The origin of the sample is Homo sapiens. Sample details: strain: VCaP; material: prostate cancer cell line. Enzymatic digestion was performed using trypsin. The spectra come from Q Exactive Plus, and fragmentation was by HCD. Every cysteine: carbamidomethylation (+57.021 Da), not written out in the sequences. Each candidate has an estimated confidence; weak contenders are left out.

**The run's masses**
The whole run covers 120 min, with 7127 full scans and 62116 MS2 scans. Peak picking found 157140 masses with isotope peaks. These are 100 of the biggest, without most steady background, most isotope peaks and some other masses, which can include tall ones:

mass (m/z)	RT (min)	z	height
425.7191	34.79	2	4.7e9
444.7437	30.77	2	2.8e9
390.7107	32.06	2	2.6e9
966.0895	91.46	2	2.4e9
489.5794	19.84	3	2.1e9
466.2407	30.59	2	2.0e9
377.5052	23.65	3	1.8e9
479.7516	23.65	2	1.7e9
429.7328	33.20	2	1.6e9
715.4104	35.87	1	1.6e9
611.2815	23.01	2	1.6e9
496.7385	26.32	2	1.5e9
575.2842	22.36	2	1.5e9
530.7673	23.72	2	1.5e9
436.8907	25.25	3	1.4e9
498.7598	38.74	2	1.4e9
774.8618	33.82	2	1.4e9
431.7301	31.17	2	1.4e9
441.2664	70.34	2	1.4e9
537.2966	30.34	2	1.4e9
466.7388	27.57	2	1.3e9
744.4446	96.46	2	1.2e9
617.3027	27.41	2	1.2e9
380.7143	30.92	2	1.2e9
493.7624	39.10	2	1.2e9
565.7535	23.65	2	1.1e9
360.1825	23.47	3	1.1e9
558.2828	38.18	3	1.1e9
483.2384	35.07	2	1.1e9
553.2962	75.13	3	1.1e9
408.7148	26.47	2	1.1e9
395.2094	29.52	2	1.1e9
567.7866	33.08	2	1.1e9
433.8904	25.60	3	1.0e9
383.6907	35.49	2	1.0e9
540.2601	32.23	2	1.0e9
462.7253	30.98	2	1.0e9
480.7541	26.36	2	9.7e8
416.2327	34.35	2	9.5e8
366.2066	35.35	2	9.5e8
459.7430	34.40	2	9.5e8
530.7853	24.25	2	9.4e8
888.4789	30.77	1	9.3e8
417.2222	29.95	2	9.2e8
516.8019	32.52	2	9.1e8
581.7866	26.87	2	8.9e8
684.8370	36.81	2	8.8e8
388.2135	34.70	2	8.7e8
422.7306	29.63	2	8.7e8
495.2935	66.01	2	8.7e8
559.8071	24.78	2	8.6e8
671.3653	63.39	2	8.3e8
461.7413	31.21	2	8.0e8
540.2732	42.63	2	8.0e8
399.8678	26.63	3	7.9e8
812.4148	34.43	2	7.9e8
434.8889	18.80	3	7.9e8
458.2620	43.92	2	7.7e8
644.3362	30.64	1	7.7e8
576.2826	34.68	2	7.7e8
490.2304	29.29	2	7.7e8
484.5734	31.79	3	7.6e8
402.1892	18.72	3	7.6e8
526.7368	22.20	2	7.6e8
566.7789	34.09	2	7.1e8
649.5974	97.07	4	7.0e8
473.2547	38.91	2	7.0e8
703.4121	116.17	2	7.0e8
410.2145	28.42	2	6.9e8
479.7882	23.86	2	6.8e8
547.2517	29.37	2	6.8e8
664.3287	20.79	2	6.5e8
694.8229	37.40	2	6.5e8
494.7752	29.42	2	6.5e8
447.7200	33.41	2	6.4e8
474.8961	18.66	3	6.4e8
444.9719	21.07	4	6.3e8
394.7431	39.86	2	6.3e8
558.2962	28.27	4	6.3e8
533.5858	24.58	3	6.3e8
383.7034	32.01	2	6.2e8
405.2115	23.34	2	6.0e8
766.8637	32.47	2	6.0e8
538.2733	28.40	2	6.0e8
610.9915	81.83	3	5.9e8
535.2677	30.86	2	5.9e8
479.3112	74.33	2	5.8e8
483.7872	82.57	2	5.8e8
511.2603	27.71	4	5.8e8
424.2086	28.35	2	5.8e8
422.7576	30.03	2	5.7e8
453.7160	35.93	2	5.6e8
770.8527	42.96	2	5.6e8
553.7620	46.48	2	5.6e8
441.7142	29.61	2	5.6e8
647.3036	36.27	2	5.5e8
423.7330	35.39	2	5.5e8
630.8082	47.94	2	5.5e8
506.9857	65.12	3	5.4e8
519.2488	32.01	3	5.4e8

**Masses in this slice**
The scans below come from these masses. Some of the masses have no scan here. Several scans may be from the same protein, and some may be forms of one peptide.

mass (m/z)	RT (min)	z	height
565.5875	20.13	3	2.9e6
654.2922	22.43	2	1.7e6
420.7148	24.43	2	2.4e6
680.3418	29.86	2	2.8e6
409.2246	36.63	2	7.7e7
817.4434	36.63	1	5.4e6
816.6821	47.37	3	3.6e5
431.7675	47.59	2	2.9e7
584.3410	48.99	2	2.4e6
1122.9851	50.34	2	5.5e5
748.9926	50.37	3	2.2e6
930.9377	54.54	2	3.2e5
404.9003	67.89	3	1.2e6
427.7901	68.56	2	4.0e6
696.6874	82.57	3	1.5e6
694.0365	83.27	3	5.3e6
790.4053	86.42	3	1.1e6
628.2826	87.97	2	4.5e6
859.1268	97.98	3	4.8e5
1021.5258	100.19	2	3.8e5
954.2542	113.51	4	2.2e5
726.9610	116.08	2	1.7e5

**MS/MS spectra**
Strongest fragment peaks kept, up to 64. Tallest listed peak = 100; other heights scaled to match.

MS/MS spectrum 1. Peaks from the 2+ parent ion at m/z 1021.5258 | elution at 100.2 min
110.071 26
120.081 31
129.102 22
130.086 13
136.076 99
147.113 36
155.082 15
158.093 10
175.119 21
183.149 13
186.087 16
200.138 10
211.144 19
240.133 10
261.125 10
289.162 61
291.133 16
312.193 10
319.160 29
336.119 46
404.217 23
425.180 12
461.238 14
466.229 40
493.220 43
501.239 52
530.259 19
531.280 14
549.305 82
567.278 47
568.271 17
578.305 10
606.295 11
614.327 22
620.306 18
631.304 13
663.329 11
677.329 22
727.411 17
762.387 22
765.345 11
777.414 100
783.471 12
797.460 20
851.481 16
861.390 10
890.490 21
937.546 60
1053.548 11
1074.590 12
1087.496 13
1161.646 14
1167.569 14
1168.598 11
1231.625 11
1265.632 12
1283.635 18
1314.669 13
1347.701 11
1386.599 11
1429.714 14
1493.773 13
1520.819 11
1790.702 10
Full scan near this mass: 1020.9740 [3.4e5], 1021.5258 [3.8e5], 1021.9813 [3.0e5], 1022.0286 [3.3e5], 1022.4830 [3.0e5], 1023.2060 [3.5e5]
Peak labels:
110.071  immonium H
120.081  immonium F
136.076  immonium Y
158.093  y1-NH3
175.119  y1
289.162  y2
291.133  b2
404.217  b3
461.238  b4
501.239  y4
530.259  b5-H2O
614.327  y5
677.329  b6-H2O
727.411  y6
937.546  y8
1074.590  y9
1087.496  b9-H2O
1161.646  y10
1347.701  y11
Proposed sequence: [+27.9949]-VYIGSFWSHPLLIPDNR (confidence 0.90)

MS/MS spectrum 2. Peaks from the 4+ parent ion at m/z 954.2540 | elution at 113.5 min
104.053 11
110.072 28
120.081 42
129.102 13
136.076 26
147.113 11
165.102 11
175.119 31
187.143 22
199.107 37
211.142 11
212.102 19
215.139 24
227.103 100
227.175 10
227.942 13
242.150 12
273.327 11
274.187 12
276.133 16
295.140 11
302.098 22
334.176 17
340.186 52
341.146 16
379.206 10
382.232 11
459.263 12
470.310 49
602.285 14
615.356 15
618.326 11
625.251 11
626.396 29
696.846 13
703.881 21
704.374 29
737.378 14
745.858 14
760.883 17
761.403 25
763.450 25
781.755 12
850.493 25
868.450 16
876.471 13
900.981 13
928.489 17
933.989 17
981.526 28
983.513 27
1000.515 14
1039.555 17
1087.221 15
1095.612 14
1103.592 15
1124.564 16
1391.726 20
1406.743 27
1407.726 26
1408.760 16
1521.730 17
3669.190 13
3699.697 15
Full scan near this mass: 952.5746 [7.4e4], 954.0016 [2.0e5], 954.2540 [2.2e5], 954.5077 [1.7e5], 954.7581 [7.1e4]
Peak labels:
104.053  immonium M
110.072  immonium H
120.081  immonium F
175.119  y1
187.143  a2
215.139  b2
274.187  y2
340.186  internal PEL
341.146  internal QPD
379.206  internal LHQ
382.232  y7²⁺
470.310  y4
602.285  internal PELFD
626.396  y6
703.881  y13²⁺
704.374  internal PDLLHQ
761.403  y14²⁺
763.450  y7
850.493  y8
933.989  y17²⁺
981.526  y9
983.513  y18²⁺
1087.221  y29³⁺
1391.726  y25²⁺
1406.743  y13
1407.726  b25-H2O²⁺
Proposed sequence: LTPELFDSQPDLLHQLVTLMN[+0.9840]PNTLMSHGVPVVR at M+1 (confidence 0.50); LTPELFDSQPDLLHQLVTLMNPN[+0.9840]TLMSHGVPVVR at M+1 (confidence 0.40)

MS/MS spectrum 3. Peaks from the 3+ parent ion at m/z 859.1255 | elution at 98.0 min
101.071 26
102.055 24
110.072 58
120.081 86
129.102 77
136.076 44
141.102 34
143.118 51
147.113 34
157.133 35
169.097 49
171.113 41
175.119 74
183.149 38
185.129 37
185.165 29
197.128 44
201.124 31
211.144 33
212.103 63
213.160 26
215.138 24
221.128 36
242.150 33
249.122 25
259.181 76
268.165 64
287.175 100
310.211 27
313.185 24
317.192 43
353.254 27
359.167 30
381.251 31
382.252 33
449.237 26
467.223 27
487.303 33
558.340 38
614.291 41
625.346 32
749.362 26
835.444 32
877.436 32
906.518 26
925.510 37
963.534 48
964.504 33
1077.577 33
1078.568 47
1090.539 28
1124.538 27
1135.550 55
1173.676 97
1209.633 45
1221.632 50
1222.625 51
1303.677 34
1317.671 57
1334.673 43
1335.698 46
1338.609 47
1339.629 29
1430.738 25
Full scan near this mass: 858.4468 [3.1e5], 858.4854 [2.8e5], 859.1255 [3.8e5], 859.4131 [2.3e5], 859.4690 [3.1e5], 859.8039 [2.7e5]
Peak labels:
102.055  immonium E
110.072  immonium H
120.081  immonium F
175.119  y1
467.223  b4
614.291  b5
625.346  y5
835.444  b15²⁺
906.518  y8
963.534  y9
1173.676  y11
Proposed sequence: [+27.9949]-LNPNFLVDFGKEPLGPALAHELR (confidence 0.40)

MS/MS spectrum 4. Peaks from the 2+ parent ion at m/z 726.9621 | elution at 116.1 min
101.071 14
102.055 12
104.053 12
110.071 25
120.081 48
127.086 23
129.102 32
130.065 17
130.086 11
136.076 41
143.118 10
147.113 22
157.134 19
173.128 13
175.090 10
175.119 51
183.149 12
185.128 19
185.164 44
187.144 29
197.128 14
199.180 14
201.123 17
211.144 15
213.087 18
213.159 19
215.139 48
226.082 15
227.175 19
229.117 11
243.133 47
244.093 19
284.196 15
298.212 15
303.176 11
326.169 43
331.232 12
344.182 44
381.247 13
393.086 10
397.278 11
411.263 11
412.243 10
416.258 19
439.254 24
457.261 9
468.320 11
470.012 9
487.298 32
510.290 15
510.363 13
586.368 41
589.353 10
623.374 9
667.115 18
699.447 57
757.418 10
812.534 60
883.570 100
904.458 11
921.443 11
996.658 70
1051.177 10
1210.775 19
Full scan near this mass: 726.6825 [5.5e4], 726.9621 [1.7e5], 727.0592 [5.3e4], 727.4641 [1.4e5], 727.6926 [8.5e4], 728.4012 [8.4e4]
Peak labels:
101.071  immonium Q
102.055  immonium E
157.134  internal LA-CO
175.119  y1
185.128  internal LA
185.164  internal LV-CO
199.180  internal IL-CO
213.159  internal LV
215.139  a2
227.175  internal IL
243.133  b2
284.196  internal LVA
298.212  internal ILA
303.176  y2
326.169  b3-H2O
344.182  b3
397.278  internal ALLV
416.258  y3
439.254  b4-H2O
457.261  b4
487.298  y4
586.368  y5
623.374  b6-H2O
699.447  y6
812.534  y7
883.570  y8
996.658  y9
1210.775  y11
Proposed sequence: LETILALLVALQR (confidence 0.99)

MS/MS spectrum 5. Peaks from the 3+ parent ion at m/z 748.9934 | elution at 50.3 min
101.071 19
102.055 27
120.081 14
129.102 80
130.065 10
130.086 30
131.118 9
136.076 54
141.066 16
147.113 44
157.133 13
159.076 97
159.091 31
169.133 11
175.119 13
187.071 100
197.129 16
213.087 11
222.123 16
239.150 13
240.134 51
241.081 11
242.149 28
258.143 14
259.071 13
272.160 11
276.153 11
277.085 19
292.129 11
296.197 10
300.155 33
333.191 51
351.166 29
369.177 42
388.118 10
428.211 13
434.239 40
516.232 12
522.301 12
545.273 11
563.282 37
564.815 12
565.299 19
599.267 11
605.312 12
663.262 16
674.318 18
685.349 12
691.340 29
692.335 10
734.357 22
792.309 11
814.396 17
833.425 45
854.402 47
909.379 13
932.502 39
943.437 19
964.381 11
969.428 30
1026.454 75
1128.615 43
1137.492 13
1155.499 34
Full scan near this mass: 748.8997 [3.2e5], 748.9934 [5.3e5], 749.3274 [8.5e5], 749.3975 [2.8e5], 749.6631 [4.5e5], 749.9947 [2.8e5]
Peak labels:
101.071  immonium Q
102.055  immonium E
129.102  y1-H2O
130.086  y1-NH3
136.076  immonium Y
147.113  y1
159.076  a2
159.091  immonium W
187.071  b2
240.134  internal KE-H2O
242.149  internal LQ
258.143  internal KE
272.160  a3
277.085  internal EM[+15.9949]
292.129  internal YQ
300.155  b3
333.191  y2
428.211  b4
434.239  y3
516.232  internal KEEE
545.273  y4-H2O
563.282  y4
674.318  y5-NH3
685.349  b6
691.340  y5
814.396  b7
854.402  y6
909.379  y14²⁺
943.437  b8
969.428  y7
1026.454  y8
1137.492  y9-H2O
1155.499  y9
Proposed sequence: DALQKEEEM[+15.9949]EGDYQETWK (confidence 0.99)

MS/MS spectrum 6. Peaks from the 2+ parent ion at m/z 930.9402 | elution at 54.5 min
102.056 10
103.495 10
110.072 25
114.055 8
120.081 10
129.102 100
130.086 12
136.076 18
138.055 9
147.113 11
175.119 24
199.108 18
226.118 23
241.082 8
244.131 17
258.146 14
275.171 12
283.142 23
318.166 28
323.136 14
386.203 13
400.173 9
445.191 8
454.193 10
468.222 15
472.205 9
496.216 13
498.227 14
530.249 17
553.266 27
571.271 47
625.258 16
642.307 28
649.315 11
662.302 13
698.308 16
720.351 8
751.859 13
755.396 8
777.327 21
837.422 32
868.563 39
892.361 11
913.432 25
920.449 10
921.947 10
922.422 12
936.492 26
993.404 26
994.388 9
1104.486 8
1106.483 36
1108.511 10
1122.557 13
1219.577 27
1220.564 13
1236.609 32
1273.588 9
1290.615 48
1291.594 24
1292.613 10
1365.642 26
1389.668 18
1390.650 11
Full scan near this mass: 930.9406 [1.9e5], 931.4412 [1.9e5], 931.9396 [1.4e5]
Peak labels:
102.056  immonium E
114.055  b1
129.102  y1-H2O
130.086  y1-NH3
147.113  y1
258.146  y2-NH3
275.171  y2
386.203  y3-H2O
445.191  internal LTDD
454.193  b4-H2O
472.205  b4
553.266  b5-H2O
571.271  b5
642.307  b6
662.302  y5
755.396  b7
777.327  y6
892.361  y7
921.947  precursor-H2O²⁺
922.422  precursor-NH3²⁺
993.404  y8
1106.483  y9
1219.577  y10
1273.588  y11-NH3
1290.615  y11
1389.668  y12
Proposed sequence: [+42.0106]-ADDKVAILTDDEEEQK (confidence 0.99)

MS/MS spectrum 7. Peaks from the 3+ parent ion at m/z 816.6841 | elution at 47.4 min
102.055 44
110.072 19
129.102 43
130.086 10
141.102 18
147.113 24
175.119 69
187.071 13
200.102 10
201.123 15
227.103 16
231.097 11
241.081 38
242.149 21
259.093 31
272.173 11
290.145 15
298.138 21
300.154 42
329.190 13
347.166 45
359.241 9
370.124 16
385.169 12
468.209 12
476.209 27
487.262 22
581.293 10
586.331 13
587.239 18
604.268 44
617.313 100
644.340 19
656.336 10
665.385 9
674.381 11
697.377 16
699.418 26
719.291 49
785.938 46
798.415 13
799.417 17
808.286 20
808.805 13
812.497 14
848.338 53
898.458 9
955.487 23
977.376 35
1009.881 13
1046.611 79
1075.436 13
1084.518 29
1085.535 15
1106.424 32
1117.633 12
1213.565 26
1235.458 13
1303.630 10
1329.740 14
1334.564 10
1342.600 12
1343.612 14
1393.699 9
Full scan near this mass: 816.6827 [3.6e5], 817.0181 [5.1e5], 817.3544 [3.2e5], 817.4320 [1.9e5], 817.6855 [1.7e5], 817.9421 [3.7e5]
Peak labels:
102.055  immonium E
175.119  y1
187.071  b2
290.145  y2
300.154  b3
347.166  y3
476.209  y4
587.239  y5-NH3
604.268  y5
719.291  y6
848.338  y7
955.487  b8
977.376  y8
1009.881  y16-NH3²⁺
1084.518  b9
1106.424  y9
1213.565  b10
1235.458  y10
1342.600  b11
1343.612  b11+i
Proposed sequence: ADLLQREEEEEEEEDQEGDR (confidence 0.99)

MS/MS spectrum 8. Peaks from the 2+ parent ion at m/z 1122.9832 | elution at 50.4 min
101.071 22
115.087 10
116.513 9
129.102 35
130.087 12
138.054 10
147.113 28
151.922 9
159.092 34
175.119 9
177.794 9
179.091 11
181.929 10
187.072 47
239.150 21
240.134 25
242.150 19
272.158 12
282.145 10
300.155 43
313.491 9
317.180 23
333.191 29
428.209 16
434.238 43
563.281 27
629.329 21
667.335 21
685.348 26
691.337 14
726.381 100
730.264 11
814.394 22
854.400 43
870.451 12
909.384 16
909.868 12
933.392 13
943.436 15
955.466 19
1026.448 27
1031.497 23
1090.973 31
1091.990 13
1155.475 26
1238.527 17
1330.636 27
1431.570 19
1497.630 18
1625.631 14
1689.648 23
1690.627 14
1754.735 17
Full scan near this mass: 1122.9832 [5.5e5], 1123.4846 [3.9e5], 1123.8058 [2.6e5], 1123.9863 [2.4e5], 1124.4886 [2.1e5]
The same neutral mass as scan 5, at another charge and at about the same time. Shared peaks include scan 5's y2, y3, y4, y5, y6, y8, y9 and y14²⁺.
Peak labels:
101.071  immonium Q
129.102  y1-H2O
130.087  y1-NH3
147.113  y1
159.092  immonium W
187.072  b2
242.150  internal LQ
272.158  a3
282.145  b3-H2O
300.155  b3
333.191  y2
428.209  b4
434.238  y3
563.281  y4
667.335  b6-H2O
685.348  b6
691.337  y5
814.394  b7
854.400  y6
909.384  y14²⁺
943.436  b8
1026.448  y8
1155.475  y9
1238.527  y10-CH4SO
1431.570  y11
1689.648  y13
Proposed sequence: DALQKEEEM[+15.9949]EGDYQETWK (confidence 0.99)

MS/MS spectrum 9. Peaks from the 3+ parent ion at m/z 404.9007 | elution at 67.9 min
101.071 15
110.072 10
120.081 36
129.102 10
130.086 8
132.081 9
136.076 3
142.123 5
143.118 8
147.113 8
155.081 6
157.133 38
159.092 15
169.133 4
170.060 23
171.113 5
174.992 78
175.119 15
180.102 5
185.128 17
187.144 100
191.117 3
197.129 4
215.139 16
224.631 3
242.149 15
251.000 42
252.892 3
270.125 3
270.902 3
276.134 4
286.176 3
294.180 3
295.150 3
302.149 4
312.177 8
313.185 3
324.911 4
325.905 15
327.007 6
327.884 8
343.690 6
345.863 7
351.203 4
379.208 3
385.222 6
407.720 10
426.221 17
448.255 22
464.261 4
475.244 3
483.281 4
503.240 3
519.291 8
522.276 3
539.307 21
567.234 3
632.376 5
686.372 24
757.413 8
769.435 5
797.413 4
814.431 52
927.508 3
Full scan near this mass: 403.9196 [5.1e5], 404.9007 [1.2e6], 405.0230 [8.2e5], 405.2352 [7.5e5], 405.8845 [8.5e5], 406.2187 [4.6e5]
Peak labels:
110.072  immonium H
120.081  immonium F
143.118  internal LG-CO
157.133  internal LA-CO
171.113  internal LG
175.119  y1
185.128  internal LA
187.144  a2
197.129  b2-H2O
215.139  b2
242.149  internal ALG
276.134  internal GAF
286.176  b3
295.150  y2-NH3
312.177  y2
313.185  internal ALGA
343.690  y5²⁺
379.208  y6²⁺
407.720  y7²⁺
426.221  y3
464.261  y8²⁺
522.276  y4-NH3
539.307  y4
686.372  y5
757.413  y6
814.431  y7
927.508  y8
Proposed sequence: TLALGAFLNHR (confidence 0.99)

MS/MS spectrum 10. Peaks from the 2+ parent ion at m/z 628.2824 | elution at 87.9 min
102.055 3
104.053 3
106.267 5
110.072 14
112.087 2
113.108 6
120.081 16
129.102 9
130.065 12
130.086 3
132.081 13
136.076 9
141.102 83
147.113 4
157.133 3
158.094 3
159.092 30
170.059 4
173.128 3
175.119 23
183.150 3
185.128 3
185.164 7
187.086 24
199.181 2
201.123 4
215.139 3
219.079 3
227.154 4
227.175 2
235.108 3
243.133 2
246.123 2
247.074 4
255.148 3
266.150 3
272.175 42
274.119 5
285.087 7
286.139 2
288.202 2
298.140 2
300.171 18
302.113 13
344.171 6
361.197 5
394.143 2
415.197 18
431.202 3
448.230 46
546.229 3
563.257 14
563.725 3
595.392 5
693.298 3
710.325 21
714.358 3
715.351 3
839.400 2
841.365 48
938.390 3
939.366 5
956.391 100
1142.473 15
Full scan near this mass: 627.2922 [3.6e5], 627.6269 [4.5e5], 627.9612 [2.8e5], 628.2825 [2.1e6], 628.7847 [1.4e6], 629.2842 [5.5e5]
Peak labels:
104.053  immonium M
112.087  immonium R-NH3
120.081  immonium F
158.094  y1-NH3
159.092  immonium W
175.119  y1
219.079  internal DM-CO
246.123  internal SW-CO
247.074  internal DM
272.175  a2
274.119  internal SW
300.171  b2
302.113  internal WD
344.171  y2-NH3
361.197  y2
394.143  internal DMF
415.197  b3
431.202  y3-NH3
448.230  y3
563.257  y4
710.325  y5
841.365  y6
939.366  y7-NH3
956.391  y7
1142.473  y8
Proposed sequence: LWDMFDSWR (confidence 0.99)

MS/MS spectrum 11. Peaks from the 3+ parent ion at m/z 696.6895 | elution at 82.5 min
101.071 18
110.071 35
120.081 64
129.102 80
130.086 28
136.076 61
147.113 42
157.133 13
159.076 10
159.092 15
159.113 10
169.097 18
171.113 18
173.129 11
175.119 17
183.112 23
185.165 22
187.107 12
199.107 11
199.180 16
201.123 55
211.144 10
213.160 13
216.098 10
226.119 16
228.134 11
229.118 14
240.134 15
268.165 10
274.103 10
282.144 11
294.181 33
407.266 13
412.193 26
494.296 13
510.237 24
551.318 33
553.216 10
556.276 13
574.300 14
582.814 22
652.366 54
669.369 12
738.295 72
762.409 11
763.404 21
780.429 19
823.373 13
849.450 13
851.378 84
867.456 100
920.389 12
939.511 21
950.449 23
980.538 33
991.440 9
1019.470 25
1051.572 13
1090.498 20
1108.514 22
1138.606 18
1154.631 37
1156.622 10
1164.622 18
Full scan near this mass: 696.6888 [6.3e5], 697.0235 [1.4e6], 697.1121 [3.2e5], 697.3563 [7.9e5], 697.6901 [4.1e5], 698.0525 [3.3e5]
Peak labels:
101.071  immonium Q
110.071  immonium H
120.081  immonium F
129.102  y1-H2O
130.086  y1-NH3
147.113  y1
159.076  internal SA
159.092  immonium W
159.113  internal VS-CO
169.097  internal VS-H2O
173.129  internal LS-CO
183.112  internal LS-H2O
185.165  internal IV-CO
187.107  internal VS
201.123  internal LS
213.160  internal IV
216.098  internal SQ
294.181  y2
407.266  y3
494.296  y4
510.237  b10-H2O²⁺
551.318  y5
553.216  b4
652.366  y6
738.295  b7
762.409  y7-H2O
763.404  y7-NH3
780.429  y7
849.450  y8-H2O
851.378  b8
867.456  y8
950.449  b9
980.538  y9
1019.470  b10-H2O
1051.572  y10
1090.498  b11-H2O
1108.514  b11
1138.606  y11
Proposed sequence: NDWHGGAIVSALSQTGSLFK (confidence 0.99)

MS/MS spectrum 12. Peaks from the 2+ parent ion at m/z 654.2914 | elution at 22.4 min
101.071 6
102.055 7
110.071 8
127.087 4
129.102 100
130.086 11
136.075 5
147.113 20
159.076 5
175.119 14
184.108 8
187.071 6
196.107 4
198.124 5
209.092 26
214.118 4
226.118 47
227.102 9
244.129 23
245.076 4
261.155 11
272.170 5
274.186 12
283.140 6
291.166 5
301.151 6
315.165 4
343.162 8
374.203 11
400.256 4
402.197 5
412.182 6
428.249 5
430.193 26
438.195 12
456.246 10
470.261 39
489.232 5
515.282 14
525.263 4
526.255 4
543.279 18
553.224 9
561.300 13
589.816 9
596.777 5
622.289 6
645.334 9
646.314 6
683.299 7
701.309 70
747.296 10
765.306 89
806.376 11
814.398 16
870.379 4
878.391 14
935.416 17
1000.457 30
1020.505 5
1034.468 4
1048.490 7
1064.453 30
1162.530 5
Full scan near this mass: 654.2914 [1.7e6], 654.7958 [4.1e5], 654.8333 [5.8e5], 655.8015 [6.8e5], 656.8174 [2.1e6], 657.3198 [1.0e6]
Peak labels:
102.055  immonium E
129.102  y1-H2O
130.086  y1-NH3
147.113  y1
226.118  b2-H2O
227.102  b2-NH3
244.129  b2
283.140  b3-H2O
291.166  y3
301.151  b3
315.165  internal KGE
374.203  y4-CH4SO
402.197  a4
412.182  b4-H2O
428.249  internal KGEI
430.193  b4
489.232  y5-CH4SO
515.282  a5
525.263  b5-H2O
526.255  b5-NH3
543.279  b5
553.224  y5
596.777  y11²⁺
622.289  precursor-CH4SO²⁺
701.309  y7-CH4SO
747.296  y7-H2O
765.306  y7
814.398  y8-CH4SO
870.379  b8
878.391  y8
1000.457  y10-CH4SO
1064.453  y10
Proposed sequence: DKGEIPDDM[+15.9949]GSK (confidence 0.99)

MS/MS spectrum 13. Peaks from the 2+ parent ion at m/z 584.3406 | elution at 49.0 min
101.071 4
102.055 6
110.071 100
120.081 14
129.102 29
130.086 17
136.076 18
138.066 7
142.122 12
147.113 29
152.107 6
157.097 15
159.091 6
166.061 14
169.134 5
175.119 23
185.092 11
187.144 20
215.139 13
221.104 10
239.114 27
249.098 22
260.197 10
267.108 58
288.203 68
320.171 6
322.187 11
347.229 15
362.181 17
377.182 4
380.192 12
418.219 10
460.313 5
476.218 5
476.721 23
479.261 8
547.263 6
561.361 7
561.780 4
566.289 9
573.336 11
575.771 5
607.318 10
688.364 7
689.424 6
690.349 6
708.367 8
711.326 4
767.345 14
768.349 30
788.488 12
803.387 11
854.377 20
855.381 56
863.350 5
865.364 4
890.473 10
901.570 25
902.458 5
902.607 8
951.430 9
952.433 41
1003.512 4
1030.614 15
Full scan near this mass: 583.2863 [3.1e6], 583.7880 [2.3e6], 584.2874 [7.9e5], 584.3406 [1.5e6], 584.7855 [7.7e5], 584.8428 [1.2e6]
Peak labels:
101.071  immonium Q
102.055  immonium E
110.071  immonium H
129.102  y1-H2O
130.086  y1-NH3
147.113  y1
187.144  internal TL-CO
215.139  internal TL
239.114  a2
249.098  b2-H2O
260.197  y2
267.108  b2
347.229  y3
362.181  b3-H2O
380.192  b3
460.313  y4
479.261  b4
561.361  y5
607.318  b5
689.424  y6
708.367  b6
788.488  y7
890.473  b8-H2O
901.570  y8
1030.614  y9
Proposed sequence: HEIVQTLSLK (confidence 0.99)

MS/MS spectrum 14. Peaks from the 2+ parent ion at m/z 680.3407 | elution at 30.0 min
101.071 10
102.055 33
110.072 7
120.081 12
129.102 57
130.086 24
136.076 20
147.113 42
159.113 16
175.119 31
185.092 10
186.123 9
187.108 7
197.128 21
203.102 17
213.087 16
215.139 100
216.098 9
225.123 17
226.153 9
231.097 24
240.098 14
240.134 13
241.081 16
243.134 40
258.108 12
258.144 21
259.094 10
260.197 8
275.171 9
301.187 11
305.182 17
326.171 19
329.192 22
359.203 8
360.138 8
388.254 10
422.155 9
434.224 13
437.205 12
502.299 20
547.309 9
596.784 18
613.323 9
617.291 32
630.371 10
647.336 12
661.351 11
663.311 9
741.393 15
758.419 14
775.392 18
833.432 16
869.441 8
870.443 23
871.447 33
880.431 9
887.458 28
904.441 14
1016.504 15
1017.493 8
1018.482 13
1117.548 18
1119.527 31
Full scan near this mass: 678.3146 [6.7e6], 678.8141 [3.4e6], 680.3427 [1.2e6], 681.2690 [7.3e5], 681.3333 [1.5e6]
Peak labels:
101.071  immonium Q
102.055  a1
129.102  y1-H2O
130.086  y1-NH3
147.113  y1
203.102  internal TE-CO
213.087  internal TE-H2O
215.139  a2
225.123  b2-H2O
231.097  internal TE
240.098  internal EQ-H2O
241.081  internal EE-H2O
243.134  b2
258.108  internal EQ
258.144  y2-NH3
259.094  internal EE
275.171  y2
326.171  b3-H2O
360.138  internal TEE
388.254  y3
502.299  y4
741.393  y6-NH3
758.419  y6
869.441  y7-H2O
887.458  y7
1016.504  y8
1117.548  y9
Proposed sequence: ELTEEQQNLQK (confidence 0.99)
Apparently also in the isolation window: IETNENNLESAK (2+), giving y3 305.182, y4 434.224, y5 547.309, y6 661.351, y7 775.392, y8 904.441, y9 1018.482, y10 1119.527

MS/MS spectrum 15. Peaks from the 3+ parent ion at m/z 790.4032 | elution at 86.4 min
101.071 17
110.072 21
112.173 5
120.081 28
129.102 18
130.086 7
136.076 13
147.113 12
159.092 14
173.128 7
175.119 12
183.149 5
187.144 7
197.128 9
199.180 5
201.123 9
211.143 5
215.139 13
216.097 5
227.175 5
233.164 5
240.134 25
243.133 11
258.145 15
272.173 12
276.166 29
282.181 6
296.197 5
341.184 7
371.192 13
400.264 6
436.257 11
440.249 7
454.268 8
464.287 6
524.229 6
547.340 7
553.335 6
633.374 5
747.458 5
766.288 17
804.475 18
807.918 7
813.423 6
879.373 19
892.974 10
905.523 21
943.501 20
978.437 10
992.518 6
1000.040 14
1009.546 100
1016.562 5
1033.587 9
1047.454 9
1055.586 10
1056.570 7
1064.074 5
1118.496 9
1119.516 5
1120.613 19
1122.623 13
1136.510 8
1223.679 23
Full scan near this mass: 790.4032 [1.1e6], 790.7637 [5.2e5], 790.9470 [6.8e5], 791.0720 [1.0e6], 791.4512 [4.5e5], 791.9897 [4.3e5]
Peak labels:
101.071  immonium Q
110.072  immonium H
120.081  immonium F
159.092  immonium W
175.119  y1
240.134  internal VSA-H2O
258.145  internal VSA
272.173  y2
400.264  y3
524.229  b10-H2O²⁺
547.340  y4
747.458  y6
766.288  b7
804.475  y7
879.373  b8
905.523  y8
978.437  b9
1016.562  y9-NH3
1033.587  y9
1047.454  b10-H2O
1056.570  y20²⁺
1118.496  b11-H2O
1120.613  y10
1136.510  b11
Proposed sequence: [+27.9949]-NDWHGGAIVSALSQTGSLFKPR (confidence 0.75)

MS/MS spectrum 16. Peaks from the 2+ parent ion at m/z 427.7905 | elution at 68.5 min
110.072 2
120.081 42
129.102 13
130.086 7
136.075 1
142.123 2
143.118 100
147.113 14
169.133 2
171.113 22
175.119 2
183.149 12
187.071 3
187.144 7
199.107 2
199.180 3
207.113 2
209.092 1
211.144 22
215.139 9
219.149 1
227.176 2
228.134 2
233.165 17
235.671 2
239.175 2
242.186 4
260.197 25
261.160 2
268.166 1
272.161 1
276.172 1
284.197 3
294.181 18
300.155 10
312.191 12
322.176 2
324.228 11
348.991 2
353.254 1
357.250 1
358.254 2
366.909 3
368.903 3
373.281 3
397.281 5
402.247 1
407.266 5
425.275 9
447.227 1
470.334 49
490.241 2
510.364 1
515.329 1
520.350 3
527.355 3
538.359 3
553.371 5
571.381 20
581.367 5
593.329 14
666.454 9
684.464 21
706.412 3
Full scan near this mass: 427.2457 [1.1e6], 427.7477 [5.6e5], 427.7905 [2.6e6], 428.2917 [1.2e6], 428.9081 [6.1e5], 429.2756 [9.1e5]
Peak labels:
129.102  y1-H2O
130.086  y1-NH3
143.118  a2
147.113  y1
171.113  b2
183.149  internal PI-CO
187.144  internal LT-CO
199.107  internal TP
199.180  internal LL-CO
211.144  internal PI
215.139  internal LT
227.176  internal LL
235.671  y4²⁺
242.186  y2-H2O
260.197  y2
284.197  b3
294.181  internal LTP-H2O
312.191  internal LTP
324.228  internal PII
373.281  y3
425.275  internal LLTP
470.334  y4
553.371  y5-H2O
571.381  y5
666.454  y6-H2O
684.464  y6
Proposed sequence: GLLTPIIK (confidence 0.99)

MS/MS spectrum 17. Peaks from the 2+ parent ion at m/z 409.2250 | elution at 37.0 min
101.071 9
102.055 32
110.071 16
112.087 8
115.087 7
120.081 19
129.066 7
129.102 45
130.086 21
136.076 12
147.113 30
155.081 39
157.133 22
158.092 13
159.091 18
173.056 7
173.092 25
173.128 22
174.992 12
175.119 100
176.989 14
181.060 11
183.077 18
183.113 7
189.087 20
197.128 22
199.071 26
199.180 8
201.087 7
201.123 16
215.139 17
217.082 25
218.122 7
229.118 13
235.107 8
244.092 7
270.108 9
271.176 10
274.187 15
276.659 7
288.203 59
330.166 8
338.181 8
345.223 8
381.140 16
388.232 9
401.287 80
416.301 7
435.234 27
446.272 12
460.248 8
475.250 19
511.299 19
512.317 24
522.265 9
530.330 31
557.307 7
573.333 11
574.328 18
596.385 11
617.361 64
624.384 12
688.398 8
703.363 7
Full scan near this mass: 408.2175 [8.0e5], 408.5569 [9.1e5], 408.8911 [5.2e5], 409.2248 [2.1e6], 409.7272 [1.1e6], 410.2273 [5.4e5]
Peak labels:
102.055  a1
112.087  immonium R-NH3
158.092  y1-NH3
173.092  a2
175.119  y1
183.077  b2-H2O
201.087  b2
270.108  b3-H2O
271.176  y2-NH3
288.203  y2
330.166  internal SEL
401.287  y3
512.317  y4-H2O
530.330  y4
617.361  y5
688.398  y6
Proposed sequence: EASELLR (confidence 0.99)

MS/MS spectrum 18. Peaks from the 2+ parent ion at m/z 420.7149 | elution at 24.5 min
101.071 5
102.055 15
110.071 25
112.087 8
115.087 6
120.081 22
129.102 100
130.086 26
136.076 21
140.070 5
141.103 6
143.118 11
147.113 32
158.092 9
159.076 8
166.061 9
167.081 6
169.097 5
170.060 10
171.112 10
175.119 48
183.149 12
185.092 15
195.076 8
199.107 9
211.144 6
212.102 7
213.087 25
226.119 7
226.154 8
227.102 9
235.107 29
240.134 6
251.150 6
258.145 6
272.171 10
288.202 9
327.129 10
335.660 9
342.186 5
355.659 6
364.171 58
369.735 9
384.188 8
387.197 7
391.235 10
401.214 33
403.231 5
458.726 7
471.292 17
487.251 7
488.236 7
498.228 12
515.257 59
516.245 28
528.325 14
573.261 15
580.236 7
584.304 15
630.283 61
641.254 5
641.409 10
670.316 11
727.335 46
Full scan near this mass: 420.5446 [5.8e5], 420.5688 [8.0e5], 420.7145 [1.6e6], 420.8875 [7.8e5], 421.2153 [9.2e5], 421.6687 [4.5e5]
Peak labels:
102.055  immonium E
112.087  immonium R-NH3
158.092  y1-NH3
175.119  y1
183.149  a2
211.144  b2
327.129  internal PDN
355.659  y6-NH3²⁺
364.171  y6²⁺
384.188  y3-NH3
401.214  y3
498.228  y4-NH3
515.257  y4
630.283  y5
727.335  y6
Proposed sequence: LPDNPER (confidence 0.99)

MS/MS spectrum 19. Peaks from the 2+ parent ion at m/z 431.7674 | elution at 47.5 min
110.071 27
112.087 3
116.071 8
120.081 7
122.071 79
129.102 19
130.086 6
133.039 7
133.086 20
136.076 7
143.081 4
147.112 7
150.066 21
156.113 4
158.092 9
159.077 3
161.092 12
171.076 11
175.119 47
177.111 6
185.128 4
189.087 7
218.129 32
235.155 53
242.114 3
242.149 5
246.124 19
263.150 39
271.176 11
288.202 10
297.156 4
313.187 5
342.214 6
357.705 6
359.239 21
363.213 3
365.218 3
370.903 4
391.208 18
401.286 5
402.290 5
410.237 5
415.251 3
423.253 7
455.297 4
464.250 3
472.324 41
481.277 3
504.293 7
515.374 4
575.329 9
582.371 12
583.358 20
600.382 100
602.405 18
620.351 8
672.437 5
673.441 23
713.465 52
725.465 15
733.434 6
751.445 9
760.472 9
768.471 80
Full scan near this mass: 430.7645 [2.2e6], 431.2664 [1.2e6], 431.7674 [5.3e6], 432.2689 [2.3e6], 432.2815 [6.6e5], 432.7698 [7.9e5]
Peak labels:
112.087  immonium R-NH3
120.081  immonium F
158.092  y1-NH3
175.119  y1
271.176  y2-NH3
288.202  y2
342.214  y3-NH3
359.239  y3
363.213  a3
391.208  b3
423.253  precursor-NH3²⁺
455.297  y4-NH3
472.324  y4
504.293  b4
575.329  b5
Proposed sequence: SRFLALR (confidence 0.90)

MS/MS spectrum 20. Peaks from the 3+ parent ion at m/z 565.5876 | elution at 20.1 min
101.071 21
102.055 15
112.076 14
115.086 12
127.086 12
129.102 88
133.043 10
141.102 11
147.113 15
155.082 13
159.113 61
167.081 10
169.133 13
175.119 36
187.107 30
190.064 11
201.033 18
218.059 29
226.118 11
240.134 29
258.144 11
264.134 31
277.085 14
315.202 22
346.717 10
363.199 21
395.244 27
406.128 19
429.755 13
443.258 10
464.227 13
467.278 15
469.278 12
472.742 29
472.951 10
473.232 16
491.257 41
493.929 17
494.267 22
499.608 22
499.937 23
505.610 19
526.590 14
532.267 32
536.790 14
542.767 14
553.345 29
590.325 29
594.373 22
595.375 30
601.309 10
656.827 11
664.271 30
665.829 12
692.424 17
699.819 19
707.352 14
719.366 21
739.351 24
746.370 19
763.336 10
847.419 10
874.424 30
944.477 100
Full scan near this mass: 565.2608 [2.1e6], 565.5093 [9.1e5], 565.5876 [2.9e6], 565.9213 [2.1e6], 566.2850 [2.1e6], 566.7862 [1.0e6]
Peak labels:
101.071  immonium Q
102.055  immonium E
133.043  immonium C(cam)
175.119  y1
190.064  a2
218.059  b2
363.199  y3
406.128  internal M[+15.9949]EE
464.227  y8-NH3²⁺
472.742  y8²⁺
491.257  y4
536.790  y9²⁺
590.325  y5
601.309  y10²⁺
656.827  y11-H2O²⁺
665.829  y11²⁺
707.352  y12-CH4SO²⁺
719.366  y6
739.351  y12²⁺
847.419  y7
944.477  y8
Proposed sequence: GCM[+15.9949]EEKPQEVQTSR (confidence 0.99)

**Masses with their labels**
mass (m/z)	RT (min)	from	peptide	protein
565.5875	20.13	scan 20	GCM[+15.9949]EEKPQEVQTSR	SIRT1
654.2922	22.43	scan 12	DKGEIPDDM[+15.9949]GSK	DLG1
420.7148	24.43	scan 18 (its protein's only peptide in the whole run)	LPDNPER	TRIM27 (or a close relative) (rests on one peptide)
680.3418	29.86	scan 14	ELTEEQQNLQK	SKIL
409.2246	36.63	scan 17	EASELLR	MYO1C (or a close relative)
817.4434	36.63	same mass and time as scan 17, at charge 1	EASELLR	MYO1C (or a close relative)
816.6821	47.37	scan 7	ADLLQREEEEEEEEDQEGDR	PWP2
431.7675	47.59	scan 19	SRFLALR	MYCLP1 (or a close relative)
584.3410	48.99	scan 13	HEIVQTLSLK	SELENBP1
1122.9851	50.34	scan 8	DALQKEEEM[+15.9949]EGDYQETWK	ELOA
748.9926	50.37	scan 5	DALQKEEEM[+15.9949]EGDYQETWK	ELOA
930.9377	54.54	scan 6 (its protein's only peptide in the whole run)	[+42.0106]-ADDKVAILTDDEEEQK	MFSD6 (rests on one peptide)
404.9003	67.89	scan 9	TLALGAFLNHR	TOMM40
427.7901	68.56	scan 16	GLLTPIIK	PDHX
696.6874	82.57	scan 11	NDWHGGAIVSALSQTGSLFK	DAP3
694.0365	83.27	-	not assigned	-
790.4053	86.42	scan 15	[+27.9949]-NDWHGGAIVSALSQTGSLFKPR (uncertain)	DAP3, if the peptide is right
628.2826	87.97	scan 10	LWDMFDSWR	PWP2
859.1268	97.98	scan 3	[+27.9949]-LNPNFLVDFGKEPLGPALAHELR (only a guess)	SELENBP1, if the peptide is right
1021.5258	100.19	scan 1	[+27.9949]-VYIGSFWSHPLLIPDNR	EHD1 (or a close relative)
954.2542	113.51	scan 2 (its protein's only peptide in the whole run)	LTPELFDSQPDLLHQLVTLMN[+0.9840]PNTLMSHGVPVVR at M+1 (uncertain)	KDM5C (or a close relative) (rests on one peptide)
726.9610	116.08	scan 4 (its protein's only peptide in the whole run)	LETILALLVALQR	KDM5C (or a close relative) (rests on one peptide)

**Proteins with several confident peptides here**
- Scans 2 and 4: 2 peptides of Lysine-specific demethylase 5C (KDM5C, P41229). These scans cover residues 552-585 and 1255-1267 of its 1560 residues. Each could also come from a close relative.
- Scans 7 and 10: 2 peptides of Periodic tryptophan protein 2 homolog (PWP2, Q15269). These scans cover residues 234-253 and 527-535 of its 919 residues.